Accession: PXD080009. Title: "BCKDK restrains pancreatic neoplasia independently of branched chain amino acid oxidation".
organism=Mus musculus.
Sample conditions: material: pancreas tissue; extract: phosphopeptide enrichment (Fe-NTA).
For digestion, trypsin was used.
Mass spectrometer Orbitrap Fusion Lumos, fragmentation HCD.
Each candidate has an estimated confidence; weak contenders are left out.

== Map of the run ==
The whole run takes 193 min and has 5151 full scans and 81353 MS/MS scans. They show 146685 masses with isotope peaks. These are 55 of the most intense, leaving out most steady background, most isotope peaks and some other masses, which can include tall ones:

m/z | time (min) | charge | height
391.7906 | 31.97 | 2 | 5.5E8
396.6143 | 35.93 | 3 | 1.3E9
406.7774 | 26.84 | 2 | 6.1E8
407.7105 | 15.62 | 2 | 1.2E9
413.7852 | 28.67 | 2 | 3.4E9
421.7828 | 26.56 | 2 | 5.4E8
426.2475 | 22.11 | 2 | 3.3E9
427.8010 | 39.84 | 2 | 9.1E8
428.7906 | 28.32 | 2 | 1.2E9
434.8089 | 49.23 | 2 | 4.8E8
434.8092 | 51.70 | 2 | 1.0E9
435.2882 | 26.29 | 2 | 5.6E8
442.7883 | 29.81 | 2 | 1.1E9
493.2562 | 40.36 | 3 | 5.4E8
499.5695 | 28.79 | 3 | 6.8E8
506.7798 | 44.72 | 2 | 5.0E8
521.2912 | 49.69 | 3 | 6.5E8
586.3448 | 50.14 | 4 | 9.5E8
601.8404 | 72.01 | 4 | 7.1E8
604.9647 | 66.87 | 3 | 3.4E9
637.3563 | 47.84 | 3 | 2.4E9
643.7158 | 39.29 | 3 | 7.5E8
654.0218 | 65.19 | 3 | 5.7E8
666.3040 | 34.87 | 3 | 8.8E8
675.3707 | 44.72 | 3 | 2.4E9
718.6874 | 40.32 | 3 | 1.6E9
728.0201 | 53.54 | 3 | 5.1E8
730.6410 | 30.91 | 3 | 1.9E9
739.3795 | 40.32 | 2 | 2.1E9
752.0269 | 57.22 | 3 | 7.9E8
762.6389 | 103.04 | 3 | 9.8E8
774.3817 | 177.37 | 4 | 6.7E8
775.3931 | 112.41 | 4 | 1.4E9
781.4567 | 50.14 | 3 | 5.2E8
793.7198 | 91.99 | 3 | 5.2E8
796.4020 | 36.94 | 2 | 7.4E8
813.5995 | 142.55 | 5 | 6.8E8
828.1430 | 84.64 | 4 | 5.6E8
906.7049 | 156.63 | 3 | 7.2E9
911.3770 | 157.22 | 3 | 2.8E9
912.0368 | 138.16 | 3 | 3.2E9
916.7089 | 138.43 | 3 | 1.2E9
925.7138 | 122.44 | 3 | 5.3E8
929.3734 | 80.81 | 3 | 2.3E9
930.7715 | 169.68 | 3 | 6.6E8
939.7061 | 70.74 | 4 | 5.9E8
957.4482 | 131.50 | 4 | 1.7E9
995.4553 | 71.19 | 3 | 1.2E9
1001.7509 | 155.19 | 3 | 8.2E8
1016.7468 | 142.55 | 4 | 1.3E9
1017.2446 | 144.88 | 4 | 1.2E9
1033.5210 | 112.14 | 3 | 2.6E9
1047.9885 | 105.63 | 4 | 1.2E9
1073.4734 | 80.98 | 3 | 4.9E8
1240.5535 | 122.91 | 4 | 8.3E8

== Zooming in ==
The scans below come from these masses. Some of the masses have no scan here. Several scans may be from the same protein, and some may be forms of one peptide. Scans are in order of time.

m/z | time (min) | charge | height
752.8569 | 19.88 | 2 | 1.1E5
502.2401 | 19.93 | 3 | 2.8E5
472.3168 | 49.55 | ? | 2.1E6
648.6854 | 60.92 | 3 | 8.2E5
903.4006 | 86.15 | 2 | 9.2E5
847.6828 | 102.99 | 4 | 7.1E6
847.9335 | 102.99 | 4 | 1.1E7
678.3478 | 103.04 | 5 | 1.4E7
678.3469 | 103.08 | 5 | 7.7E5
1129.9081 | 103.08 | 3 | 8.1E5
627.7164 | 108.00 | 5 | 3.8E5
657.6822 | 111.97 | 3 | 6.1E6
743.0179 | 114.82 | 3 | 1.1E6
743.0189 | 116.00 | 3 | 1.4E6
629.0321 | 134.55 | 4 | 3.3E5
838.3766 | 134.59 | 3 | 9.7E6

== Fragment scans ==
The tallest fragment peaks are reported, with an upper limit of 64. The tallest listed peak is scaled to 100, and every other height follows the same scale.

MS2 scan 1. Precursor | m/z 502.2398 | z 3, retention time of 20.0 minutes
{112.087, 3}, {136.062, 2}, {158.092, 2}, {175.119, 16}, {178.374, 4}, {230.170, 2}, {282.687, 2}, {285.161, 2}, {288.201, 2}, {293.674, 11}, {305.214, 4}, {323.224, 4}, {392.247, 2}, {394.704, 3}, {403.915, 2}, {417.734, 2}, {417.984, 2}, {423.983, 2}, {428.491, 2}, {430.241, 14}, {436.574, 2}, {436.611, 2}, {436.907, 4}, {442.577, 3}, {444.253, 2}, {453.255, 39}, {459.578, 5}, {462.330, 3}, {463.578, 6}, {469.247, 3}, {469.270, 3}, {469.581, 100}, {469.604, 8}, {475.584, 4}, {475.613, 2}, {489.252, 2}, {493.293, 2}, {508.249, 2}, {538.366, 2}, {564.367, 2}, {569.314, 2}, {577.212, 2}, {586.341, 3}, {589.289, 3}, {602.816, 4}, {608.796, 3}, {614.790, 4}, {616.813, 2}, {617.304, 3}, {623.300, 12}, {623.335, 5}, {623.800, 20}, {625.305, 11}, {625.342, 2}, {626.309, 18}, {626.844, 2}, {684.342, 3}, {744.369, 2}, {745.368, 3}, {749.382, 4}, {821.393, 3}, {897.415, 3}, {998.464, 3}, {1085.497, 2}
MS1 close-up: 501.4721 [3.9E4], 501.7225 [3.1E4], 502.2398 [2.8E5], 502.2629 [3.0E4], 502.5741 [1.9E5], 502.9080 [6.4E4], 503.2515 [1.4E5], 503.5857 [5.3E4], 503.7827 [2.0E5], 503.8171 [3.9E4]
Assignment: [TMTpro]-STGS[Phospho]SDRPSAR
Estimated probability: 0.90
Alternative assignments: [TMTpro]-STGSS[Phospho]DRPSAR [0.10]
Annotation, assuming the first: 112.09 imm R-NH3, 158.09 y1-NH3, 175.12 y1, 285.16 y5-NH3++, 293.67 y5++, 305.21 tag ion, 392.25 b1, 394.70 y7++, 430.24 y4, 469.58 parent-H3PO4+++, 489.25 b7-H3PO4++, 493.29 b2, 508.25 y10-H3PO4++, 569.31 y5-NH3, 586.34 y5, 616.81 b10-H3PO4++, 684.34 y6-NH3, 821.39 b6-H3PO4

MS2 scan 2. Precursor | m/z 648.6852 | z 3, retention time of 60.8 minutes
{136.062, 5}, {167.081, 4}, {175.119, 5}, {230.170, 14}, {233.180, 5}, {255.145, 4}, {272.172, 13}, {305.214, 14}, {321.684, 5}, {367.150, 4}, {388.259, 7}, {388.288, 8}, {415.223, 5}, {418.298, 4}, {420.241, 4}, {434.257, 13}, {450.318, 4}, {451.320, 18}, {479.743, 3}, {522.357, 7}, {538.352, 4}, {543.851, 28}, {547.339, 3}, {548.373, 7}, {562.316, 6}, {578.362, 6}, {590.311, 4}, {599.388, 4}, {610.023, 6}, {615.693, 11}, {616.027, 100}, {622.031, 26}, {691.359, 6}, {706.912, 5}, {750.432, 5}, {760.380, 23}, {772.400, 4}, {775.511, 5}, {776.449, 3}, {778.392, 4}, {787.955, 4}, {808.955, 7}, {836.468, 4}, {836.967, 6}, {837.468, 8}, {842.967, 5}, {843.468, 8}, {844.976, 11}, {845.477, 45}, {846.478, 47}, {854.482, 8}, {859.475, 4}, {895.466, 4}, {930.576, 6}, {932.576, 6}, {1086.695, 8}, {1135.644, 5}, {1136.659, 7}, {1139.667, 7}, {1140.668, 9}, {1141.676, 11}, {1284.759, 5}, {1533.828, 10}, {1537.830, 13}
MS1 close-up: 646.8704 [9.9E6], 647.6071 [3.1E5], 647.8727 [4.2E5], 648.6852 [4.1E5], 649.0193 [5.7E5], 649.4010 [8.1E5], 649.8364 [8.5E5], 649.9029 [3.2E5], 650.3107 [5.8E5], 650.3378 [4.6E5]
Assignment: [TMTpro]-EQES[Phospho]PTLAK[TMTpro]PR
Estimated probability: 0.99
Annotation: 175.12 y1, 255.15 y2-NH3, 272.17 y2, 305.21 tag ion, 388.26 y4++, 434.26 b1, 543.85 y7++, 562.32 b2, 578.36 y8-H3PO4++, 616.03 parent-H3PO4+++, 691.36 b3, 706.91 y10-H3PO4++, 760.38 b4-H3PO4, 775.51 y4, 787.96 b9-H3PO4++, 1086.70 y7, 1284.76 y9-H3PO4

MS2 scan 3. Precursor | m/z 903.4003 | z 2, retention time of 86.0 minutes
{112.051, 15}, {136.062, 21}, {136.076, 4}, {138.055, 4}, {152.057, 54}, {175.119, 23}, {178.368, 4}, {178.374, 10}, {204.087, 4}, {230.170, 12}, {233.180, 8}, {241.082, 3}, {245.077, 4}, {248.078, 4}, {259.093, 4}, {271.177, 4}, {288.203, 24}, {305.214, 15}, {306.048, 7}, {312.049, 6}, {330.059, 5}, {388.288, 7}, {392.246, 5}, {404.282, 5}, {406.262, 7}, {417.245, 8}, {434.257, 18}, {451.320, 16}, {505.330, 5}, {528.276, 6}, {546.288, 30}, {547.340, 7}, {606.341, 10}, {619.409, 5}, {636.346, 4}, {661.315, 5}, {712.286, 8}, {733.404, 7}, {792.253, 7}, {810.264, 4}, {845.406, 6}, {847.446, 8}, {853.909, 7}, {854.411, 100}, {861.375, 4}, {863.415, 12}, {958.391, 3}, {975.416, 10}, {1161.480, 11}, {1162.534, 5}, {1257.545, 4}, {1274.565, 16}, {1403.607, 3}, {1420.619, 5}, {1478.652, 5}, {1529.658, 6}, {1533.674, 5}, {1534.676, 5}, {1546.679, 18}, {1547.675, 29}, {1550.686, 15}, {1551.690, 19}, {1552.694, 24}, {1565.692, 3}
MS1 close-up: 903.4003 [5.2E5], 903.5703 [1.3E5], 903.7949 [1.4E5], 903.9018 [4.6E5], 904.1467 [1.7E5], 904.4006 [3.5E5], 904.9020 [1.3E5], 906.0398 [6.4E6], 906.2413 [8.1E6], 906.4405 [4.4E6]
Assignment: [TMTpro]-ELGENMS[Phospho]DEELR
Estimated probability: 0.99
Annotation: 175.12 y1, 241.08 internal-EE-H2O, 245.08 internal-DE, 259.09 internal-EE, 271.18 y2-NH3, 288.20 y2, 305.21 tag ion, 406.26 a1, 417.25 y3, 434.26 b1, 528.28 y4-H2O, 546.29 y4, 547.34 b2, 661.32 y5, 733.40 b4, 847.45 b5, 854.41 parent-H3PO4++, 861.38 y7-H3PO4, 975.42 y8-H3PO4, 1161.48 y10-H3PO4, 1162.53 b8-H3PO4, 1274.57 y11-H3PO4, 1420.62 b10-H3PO4

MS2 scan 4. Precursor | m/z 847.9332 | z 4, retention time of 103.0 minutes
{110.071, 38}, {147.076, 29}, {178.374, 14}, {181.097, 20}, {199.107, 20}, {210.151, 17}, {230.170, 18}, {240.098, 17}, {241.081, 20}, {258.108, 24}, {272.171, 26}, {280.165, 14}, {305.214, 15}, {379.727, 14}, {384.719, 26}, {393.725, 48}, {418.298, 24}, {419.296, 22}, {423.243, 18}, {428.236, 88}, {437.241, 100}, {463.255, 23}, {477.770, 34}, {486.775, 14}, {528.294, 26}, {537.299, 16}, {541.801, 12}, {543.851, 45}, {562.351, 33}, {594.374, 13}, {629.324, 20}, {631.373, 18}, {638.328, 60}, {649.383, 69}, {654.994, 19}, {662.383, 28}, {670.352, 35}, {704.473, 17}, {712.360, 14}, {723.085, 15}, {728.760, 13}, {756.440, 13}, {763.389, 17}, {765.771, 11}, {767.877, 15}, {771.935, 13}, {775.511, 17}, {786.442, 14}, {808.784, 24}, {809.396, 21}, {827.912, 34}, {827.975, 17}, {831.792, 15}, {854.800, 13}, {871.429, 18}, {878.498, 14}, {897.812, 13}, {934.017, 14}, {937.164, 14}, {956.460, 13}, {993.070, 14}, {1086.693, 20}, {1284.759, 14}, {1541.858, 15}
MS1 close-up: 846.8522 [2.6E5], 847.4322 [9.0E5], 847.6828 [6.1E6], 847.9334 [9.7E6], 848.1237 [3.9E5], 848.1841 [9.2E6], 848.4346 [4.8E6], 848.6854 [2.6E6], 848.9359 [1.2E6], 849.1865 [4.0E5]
Assignment: [TMTpro]-SGISHSVTSDMQTIEQES[Phospho]PTLAK[TMTpro]PR as its M+1 isotope
Estimated probability: 0.98
Annotation: 110.07 imm H, 181.10 internal-PT-H2O, 199.11 internal-PT, 240.10 internal-EQ-H2O, 258.11 internal-EQ, 272.17 y2, 305.21 tag ion, 384.72 b5-H2O++, 393.73 b5++, 428.24 b6-H2O++, 437.24 b6++, 477.77 b7-H2O++, 486.78 b7++, 528.29 b8-H2O++, 537.30 b8++, 543.85 y7++, 562.35 b3, 629.32 b10-H2O++, 631.37 b4-H2O, 638.33 b10++, 649.38 b4, 704.47 y3, 767.88 b12++, 775.51 y4, 786.44 b5, 809.40 b13-H2O++, 827.98 y12-H3PO4++, 878.50 y13-H3PO4++, 1086.69 y7, 1284.76 y9-H3PO4, 1541.86 y11-H3PO4

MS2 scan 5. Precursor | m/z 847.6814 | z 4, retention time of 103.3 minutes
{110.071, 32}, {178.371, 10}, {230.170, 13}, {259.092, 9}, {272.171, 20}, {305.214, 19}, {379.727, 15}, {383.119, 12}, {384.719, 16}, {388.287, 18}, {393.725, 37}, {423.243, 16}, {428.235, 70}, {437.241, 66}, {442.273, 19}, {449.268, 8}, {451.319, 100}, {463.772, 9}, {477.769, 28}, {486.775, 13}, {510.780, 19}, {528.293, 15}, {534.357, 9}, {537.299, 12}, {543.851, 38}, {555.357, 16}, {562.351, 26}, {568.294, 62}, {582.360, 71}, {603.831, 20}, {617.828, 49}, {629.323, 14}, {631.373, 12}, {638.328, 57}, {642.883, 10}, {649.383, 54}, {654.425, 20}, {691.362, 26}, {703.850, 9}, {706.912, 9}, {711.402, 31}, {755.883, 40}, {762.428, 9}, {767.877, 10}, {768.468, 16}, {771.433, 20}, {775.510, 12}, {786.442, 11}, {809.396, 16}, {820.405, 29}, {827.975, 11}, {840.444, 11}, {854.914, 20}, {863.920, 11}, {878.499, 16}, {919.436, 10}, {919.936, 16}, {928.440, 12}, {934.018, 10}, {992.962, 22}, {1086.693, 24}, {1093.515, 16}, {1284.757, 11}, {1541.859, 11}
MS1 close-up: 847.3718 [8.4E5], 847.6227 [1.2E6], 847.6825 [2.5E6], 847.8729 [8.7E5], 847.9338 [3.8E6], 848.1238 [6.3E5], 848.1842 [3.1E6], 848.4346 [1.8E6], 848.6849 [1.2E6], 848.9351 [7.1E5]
Compared with scan 2, the neutral mass is about 1443.66 Da heavier. Recurring here: scan 2's y2, y4, y7 and y7++.
Assignment: [TMTpro]-SGISHSVTSDMQTIEQES[Phospho]PTLAK[TMTpro]PR
Estimated probability: 0.99
Annotation: 110.07 imm H, 272.17 y2, 305.21 tag ion, 384.72 b5-H2O++, 393.73 b5++, 428.24 b6-H2O++, 437.24 b6++, 449.27 b2, 477.77 b7-H2O++, 486.78 b7++, 528.29 b8-H2O++, 534.36 a3, 537.30 b8++, 543.85 y7++, 562.35 b3, 629.32 b10-H2O++, 631.37 b4-H2O, 638.33 b10++, 642.88 y9-H3PO4++, 649.38 b4, 703.85 b11++, 706.91 y10-H3PO4++, 767.88 b12++, 771.43 y11-H3PO4++, 775.51 y4, 786.44 b5, 809.40 b13-H2O++, 827.98 y12-H3PO4++, 878.50 y13-H3PO4++, 1086.69 y7, 1284.76 y9-H3PO4, 1541.86 y11-H3PO4

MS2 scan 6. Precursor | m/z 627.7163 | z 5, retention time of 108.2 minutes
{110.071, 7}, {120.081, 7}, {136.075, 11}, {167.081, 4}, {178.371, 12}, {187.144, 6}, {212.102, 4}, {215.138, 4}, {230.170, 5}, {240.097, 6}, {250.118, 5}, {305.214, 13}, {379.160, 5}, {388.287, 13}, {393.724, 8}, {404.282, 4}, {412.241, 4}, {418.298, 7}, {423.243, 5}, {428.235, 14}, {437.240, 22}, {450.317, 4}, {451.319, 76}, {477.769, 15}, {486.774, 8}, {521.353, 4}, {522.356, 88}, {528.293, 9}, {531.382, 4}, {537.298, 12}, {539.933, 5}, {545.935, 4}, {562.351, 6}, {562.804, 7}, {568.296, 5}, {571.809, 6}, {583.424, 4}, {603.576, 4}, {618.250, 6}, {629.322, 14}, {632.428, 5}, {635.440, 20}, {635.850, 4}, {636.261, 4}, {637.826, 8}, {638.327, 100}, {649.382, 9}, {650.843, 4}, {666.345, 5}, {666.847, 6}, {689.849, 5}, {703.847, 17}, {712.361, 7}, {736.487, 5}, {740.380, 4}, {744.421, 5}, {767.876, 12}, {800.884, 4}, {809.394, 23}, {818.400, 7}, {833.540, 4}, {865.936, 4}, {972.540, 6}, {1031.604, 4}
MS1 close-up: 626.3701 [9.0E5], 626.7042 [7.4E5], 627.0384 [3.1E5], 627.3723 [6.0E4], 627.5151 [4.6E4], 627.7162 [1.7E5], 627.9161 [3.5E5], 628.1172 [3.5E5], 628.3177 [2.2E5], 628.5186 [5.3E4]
Against scan 5, the neutral mass is about 253.15 Da lighter. The peaks in common include scan 5's b4, b5++, b6++, b7++, b8++, b10++, b11++ and b12++. Moved by the same mass: that scan's y4 to 522.36 (y2 here), y7 to 833.54 (y5 here).
Assignment: [TMTpro]-SGISHSVTSDMQTIEQES[Phospho]PTLAK[TMTpro]
Estimated probability: 0.65
Alternative assignments: [TMTpro]-SGISHSVTSDMQT[Phospho]IEQESPTLAK[TMTpro] [0.25]
Annotation, assuming the first: 110.07 imm H, 187.14 internal-TI-CO, 215.14 internal-TI, 305.21 tag ion, 393.72 b5++, 428.24 b6-H2O++, 437.24 b6++, 451.32 y1, 477.77 b7-H2O++, 486.77 b7++, 522.36 y2, 528.29 b8-H2O++, 537.30 b8++, 562.35 b3, 571.81 b9-H2O++, 629.32 y8++, 635.44 y3, 638.33 b10++, 649.38 b4, 703.85 b11++, 736.49 y4, 767.88 b12++, 809.39 b13-H2O++, 818.40 b13++, 833.54 y5, 865.94 b14-H2O++, 972.54 b7, 1031.60 y7-H3PO4

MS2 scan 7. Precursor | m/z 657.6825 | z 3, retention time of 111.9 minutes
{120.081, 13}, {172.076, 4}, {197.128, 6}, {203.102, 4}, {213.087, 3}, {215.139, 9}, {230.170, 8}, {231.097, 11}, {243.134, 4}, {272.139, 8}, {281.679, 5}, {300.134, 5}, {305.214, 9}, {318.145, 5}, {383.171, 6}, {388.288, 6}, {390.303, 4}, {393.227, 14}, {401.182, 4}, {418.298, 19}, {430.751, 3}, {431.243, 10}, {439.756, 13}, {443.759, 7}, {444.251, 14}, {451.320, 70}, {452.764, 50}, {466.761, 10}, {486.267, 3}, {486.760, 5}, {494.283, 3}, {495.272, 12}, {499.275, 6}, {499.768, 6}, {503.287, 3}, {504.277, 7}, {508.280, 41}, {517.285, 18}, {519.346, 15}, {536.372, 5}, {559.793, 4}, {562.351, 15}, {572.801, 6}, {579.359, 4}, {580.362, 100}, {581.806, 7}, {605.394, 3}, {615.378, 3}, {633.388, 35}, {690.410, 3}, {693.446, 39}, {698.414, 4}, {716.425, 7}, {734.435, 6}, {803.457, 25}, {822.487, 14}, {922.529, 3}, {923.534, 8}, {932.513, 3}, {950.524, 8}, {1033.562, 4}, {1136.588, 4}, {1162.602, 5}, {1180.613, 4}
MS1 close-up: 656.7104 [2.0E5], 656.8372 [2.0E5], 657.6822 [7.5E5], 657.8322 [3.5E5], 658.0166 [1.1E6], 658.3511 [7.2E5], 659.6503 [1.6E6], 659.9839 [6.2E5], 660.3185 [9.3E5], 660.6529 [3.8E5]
Assignment: [TMTpro]-LTNTS[Phospho]FTEIEK[TMTpro]
Estimated probability: 0.98
Annotation: 120.08 imm F, 203.10 internal-TE-CO, 213.09 internal-TE-H2O, 215.14 internal-EI-CO, 231.10 internal-TE, 243.13 internal-EI, 281.68 y2-H2O++, 305.21 tag ion, 390.30 a1, 418.30 b1, 451.32 y1, 519.35 b2, 562.35 y2-H2O, 580.36 y2, 605.39 a3, 615.38 b3-H2O, 633.39 b3, 693.45 y3, 716.43 b4-H2O, 734.44 b4, 803.46 b5-H3PO4, 822.49 y4, 923.53 y5, 950.52 b6-H3PO4, 1180.61 b8-H3PO4

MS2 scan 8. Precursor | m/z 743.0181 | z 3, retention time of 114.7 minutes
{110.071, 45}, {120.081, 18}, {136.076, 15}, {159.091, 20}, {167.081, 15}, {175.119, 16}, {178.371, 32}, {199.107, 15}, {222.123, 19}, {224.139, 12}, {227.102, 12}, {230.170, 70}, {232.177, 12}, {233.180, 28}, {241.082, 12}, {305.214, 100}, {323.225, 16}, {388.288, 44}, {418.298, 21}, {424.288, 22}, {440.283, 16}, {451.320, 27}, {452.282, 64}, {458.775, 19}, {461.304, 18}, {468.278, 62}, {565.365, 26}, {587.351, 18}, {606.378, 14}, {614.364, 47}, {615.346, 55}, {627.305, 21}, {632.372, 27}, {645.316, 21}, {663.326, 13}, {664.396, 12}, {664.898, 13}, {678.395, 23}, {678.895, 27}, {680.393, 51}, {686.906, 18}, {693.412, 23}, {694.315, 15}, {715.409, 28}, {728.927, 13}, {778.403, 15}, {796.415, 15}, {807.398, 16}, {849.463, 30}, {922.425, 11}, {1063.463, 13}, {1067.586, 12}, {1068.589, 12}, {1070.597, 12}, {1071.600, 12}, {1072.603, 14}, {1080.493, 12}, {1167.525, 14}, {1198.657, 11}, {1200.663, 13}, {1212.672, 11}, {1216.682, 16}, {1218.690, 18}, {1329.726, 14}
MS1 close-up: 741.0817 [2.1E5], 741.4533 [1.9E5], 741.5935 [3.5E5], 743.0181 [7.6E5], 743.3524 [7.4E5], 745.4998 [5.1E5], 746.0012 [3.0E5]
Assignment: [TMTpro]-LSTSS[Phospho]SISSADLFDEQR
Estimated probability: 0.50
Alternative assignments: [TMTpro]-LSTSSS[Phospho]ISSADLFDEQR [0.35]; something else [0.15]
Annotation, assuming the first: 120.08 imm F, 175.12 y1, 305.21 tag ion, 418.30 b1, 606.38 b3, 693.41 b4, 694.32 y5, 807.40 y6, 849.46 b6-H3PO4, 922.43 y7, 1063.46 y9-NH3, 1080.49 y9, 1167.53 y10

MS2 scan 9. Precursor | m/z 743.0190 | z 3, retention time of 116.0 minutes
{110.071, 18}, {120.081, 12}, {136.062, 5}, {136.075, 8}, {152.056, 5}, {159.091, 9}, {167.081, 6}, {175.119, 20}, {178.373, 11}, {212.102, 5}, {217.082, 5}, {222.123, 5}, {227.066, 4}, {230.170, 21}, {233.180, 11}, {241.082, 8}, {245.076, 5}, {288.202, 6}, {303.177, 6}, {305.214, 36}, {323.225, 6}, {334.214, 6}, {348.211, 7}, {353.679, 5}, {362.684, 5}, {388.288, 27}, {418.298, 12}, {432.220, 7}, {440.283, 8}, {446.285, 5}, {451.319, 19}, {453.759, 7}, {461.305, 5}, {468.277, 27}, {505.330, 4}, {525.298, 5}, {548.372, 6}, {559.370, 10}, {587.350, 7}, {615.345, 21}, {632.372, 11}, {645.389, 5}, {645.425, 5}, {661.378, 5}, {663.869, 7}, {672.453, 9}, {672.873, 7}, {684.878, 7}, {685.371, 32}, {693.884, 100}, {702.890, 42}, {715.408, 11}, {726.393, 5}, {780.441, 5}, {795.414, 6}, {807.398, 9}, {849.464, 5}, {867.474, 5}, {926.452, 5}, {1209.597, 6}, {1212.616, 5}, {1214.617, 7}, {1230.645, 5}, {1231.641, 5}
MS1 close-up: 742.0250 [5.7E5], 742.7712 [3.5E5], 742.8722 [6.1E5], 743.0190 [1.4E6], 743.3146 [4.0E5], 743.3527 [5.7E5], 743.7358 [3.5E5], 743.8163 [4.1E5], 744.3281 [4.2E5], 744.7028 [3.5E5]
Assignment: [TMTpro]-LSTSSSIS[Phospho]SADLFDEQR
Estimated probability: 0.55
Alternative assignments: [TMTpro]-LSTSSSISS[Phospho]ADLFDEQR [0.30]; something else [0.15]
Annotation, assuming the first: 120.08 imm F, 175.12 y1, 303.18 y2, 305.21 tag ion, 418.30 b1, 432.22 y3, 505.33 b2, 780.44 b5, 807.40 y6, 849.46 b6-H2O, 867.47 b6

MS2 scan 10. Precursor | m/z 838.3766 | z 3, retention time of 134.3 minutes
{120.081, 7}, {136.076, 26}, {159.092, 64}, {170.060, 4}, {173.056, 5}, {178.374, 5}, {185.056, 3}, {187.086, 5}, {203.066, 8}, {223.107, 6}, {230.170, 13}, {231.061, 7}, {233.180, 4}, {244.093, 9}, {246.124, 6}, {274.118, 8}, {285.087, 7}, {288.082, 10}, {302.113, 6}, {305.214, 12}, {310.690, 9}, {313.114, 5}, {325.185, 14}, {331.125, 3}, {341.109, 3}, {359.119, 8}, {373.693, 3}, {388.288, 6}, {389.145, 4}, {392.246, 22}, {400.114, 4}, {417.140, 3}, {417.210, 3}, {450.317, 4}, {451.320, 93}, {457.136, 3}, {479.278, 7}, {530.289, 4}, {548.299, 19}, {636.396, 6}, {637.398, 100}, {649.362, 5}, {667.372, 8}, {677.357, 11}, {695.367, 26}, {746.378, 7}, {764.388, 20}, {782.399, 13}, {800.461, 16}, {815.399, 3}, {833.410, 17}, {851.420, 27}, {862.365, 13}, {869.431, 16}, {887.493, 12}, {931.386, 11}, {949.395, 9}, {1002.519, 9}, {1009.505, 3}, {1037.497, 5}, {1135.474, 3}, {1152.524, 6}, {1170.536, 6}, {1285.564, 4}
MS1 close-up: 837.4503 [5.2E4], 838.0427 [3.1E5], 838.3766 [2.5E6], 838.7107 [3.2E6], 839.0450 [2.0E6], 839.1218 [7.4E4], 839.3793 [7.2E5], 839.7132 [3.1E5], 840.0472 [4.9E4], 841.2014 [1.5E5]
Assignment: [TMTpro]-SSS[Phospho]FSSWDDGADSYWK[TMTpro]
Estimated probability: 0.95
Annotation: 120.08 imm F, 136.08 imm Y, 159.09 imm W, 173.06 internal-DG, 185.06 internal-DS-H2O, 203.07 internal-DS, 231.06 internal-DD, 244.09 internal-DGA, 246.12 internal-SW-CO, 274.12 internal-SW, 288.08 internal-DDG, 302.11 internal-WD, 305.21 tag ion, 310.69 y2-NH3++, 331.13 internal-GADS, 359.12 internal-DDGA, 389.15 internal-SWD, 392.25 b1, 417.14 internal-WDD, 451.32 y1, 479.28 b2, 548.30 b3-H3PO4, 637.40 y2, 695.37 b4-H3PO4, 782.40 b5-H3PO4, 800.46 y3, 862.37 b5-H2O, 869.43 b6-H3PO4, 887.49 y4, 949.40 b6-H2O, 1002.52 y5, 1135.47 b7-H2O, 1170.54 b8-H3PO4, 1285.56 b9-H3PO4

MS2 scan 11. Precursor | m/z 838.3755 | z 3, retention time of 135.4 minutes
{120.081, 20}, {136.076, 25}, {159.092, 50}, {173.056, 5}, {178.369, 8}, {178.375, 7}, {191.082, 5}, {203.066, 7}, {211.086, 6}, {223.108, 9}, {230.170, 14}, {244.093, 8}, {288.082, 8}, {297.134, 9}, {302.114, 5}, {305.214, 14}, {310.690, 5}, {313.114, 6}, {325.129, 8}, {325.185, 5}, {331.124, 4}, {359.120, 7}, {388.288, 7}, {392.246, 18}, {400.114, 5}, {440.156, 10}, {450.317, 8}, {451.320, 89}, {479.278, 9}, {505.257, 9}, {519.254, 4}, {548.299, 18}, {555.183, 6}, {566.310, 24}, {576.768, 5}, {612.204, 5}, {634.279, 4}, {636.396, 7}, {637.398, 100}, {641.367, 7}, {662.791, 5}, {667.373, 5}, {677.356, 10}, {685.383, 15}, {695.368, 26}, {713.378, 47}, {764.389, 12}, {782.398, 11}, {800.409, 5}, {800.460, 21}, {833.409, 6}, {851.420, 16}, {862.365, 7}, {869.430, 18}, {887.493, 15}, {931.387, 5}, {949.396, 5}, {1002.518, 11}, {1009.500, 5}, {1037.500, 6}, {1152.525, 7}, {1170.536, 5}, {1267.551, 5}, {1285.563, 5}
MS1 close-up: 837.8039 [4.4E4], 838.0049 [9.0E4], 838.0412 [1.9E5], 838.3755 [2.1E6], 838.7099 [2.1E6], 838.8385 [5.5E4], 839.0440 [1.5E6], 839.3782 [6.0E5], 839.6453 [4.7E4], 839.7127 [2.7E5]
The same precursor as scan 10. A modification may sit on another residue here, which would move the fragments between the two sites. Shared peaks include scan 10's b1, b2, y1, y2, y3, y4 and y5.
Assignment: [TMTpro]-SSSFSS[Phospho]WDDGADSYWK[TMTpro]
Estimated probability: 0.95
Alternative assignments: [TMTpro]-SSSFS[Phospho]SWDDGADSYWK[TMTpro] [0.05]
Annotation, assuming the first: 120.08 imm F, 136.08 imm Y, 159.09 imm W, 173.06 internal-DG, 203.07 internal-DS, 244.09 internal-DGA, 288.08 internal-DDG, 302.11 internal-WD, 305.21 tag ion, 310.69 y2-NH3++, 331.12 internal-GADS, 359.12 internal-DDGA, 392.25 b1, 451.32 y1, 479.28 b2, 548.30 b3-H2O, 566.31 b3, 637.40 y2, 685.38 a4, 695.37 b4-H2O, 713.38 b4, 782.40 b5-H2O, 800.41 b5, 800.46 y3, 869.43 b6-H3PO4, 887.49 y4, 949.40 b6-H2O, 1002.52 y5, 1170.54 b8-H3PO4, 1285.56 b9-H3PO4

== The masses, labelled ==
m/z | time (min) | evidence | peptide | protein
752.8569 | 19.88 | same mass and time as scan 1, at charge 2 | [TMTpro]-STGS[Phospho]SDRPSAR (site uncertain) | Arfgap3
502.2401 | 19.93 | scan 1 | [TMTpro]-STGS[Phospho]SDRPSAR (site uncertain) | Arfgap3
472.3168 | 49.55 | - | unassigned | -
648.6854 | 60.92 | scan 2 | [TMTpro]-EQES[Phospho]PTLAK[TMTpro]PR | Arfgap3
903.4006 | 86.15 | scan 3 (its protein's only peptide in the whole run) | [TMTpro]-ELGENMS[Phospho]DEELR | Cetn3 (rests on one peptide)
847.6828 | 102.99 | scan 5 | [TMTpro]-SGISHSVTSDMQTIEQES[Phospho]PTLAK[TMTpro]PR | Arfgap3
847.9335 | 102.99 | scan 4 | [TMTpro]-SGISHSVTSDMQTIEQES[Phospho]PTLAK[TMTpro]PR as its M+1 isotope | Arfgap3
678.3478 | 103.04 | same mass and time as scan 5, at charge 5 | [TMTpro]-SGISHSVTSDMQTIEQES[Phospho]PTLAK[TMTpro]PR | Arfgap3
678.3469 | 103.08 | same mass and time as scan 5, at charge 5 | [TMTpro]-SGISHSVTSDMQTIEQES[Phospho]PTLAK[TMTpro]PR | Arfgap3
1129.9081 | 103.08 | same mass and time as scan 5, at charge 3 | [TMTpro]-SGISHSVTSDMQTIEQES[Phospho]PTLAK[TMTpro]PR | Arfgap3
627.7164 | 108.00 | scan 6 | [TMTpro]-SGISHSVTSDMQTIEQES[Phospho]PTLAK[TMTpro] (site uncertain) | Arfgap3
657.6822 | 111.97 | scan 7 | [TMTpro]-LTNTS[Phospho]FTEIEK[TMTpro] | Arfgap3
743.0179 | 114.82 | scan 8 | [TMTpro]-LSTSS[Phospho]SISSADLFDEQR (site uncertain) | Arfgap3
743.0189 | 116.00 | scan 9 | [TMTpro]-LSTSSSIS[Phospho]SADLFDEQR (site uncertain) | Arfgap3
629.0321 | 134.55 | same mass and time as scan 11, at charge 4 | [TMTpro]-SSSFSS[Phospho]WDDGADSYWK[TMTpro] (site uncertain) | Arfgap3
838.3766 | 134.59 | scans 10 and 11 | [TMTpro]-SSS[Phospho]FSSWDDGADSYWK[TMTpro] | Arfgap3

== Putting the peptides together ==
- Scans 1, 2, 4, 5, 6, 7, 8, 9, 10 and 11: 7 peptides of ADP-ribosylation factor GTPase-activating protein 3 (Arfgap3, Q9D8S3). These scans cover residues 237-247, 314-338, 372-387, 400-410 and 457-473 of its 523 residues.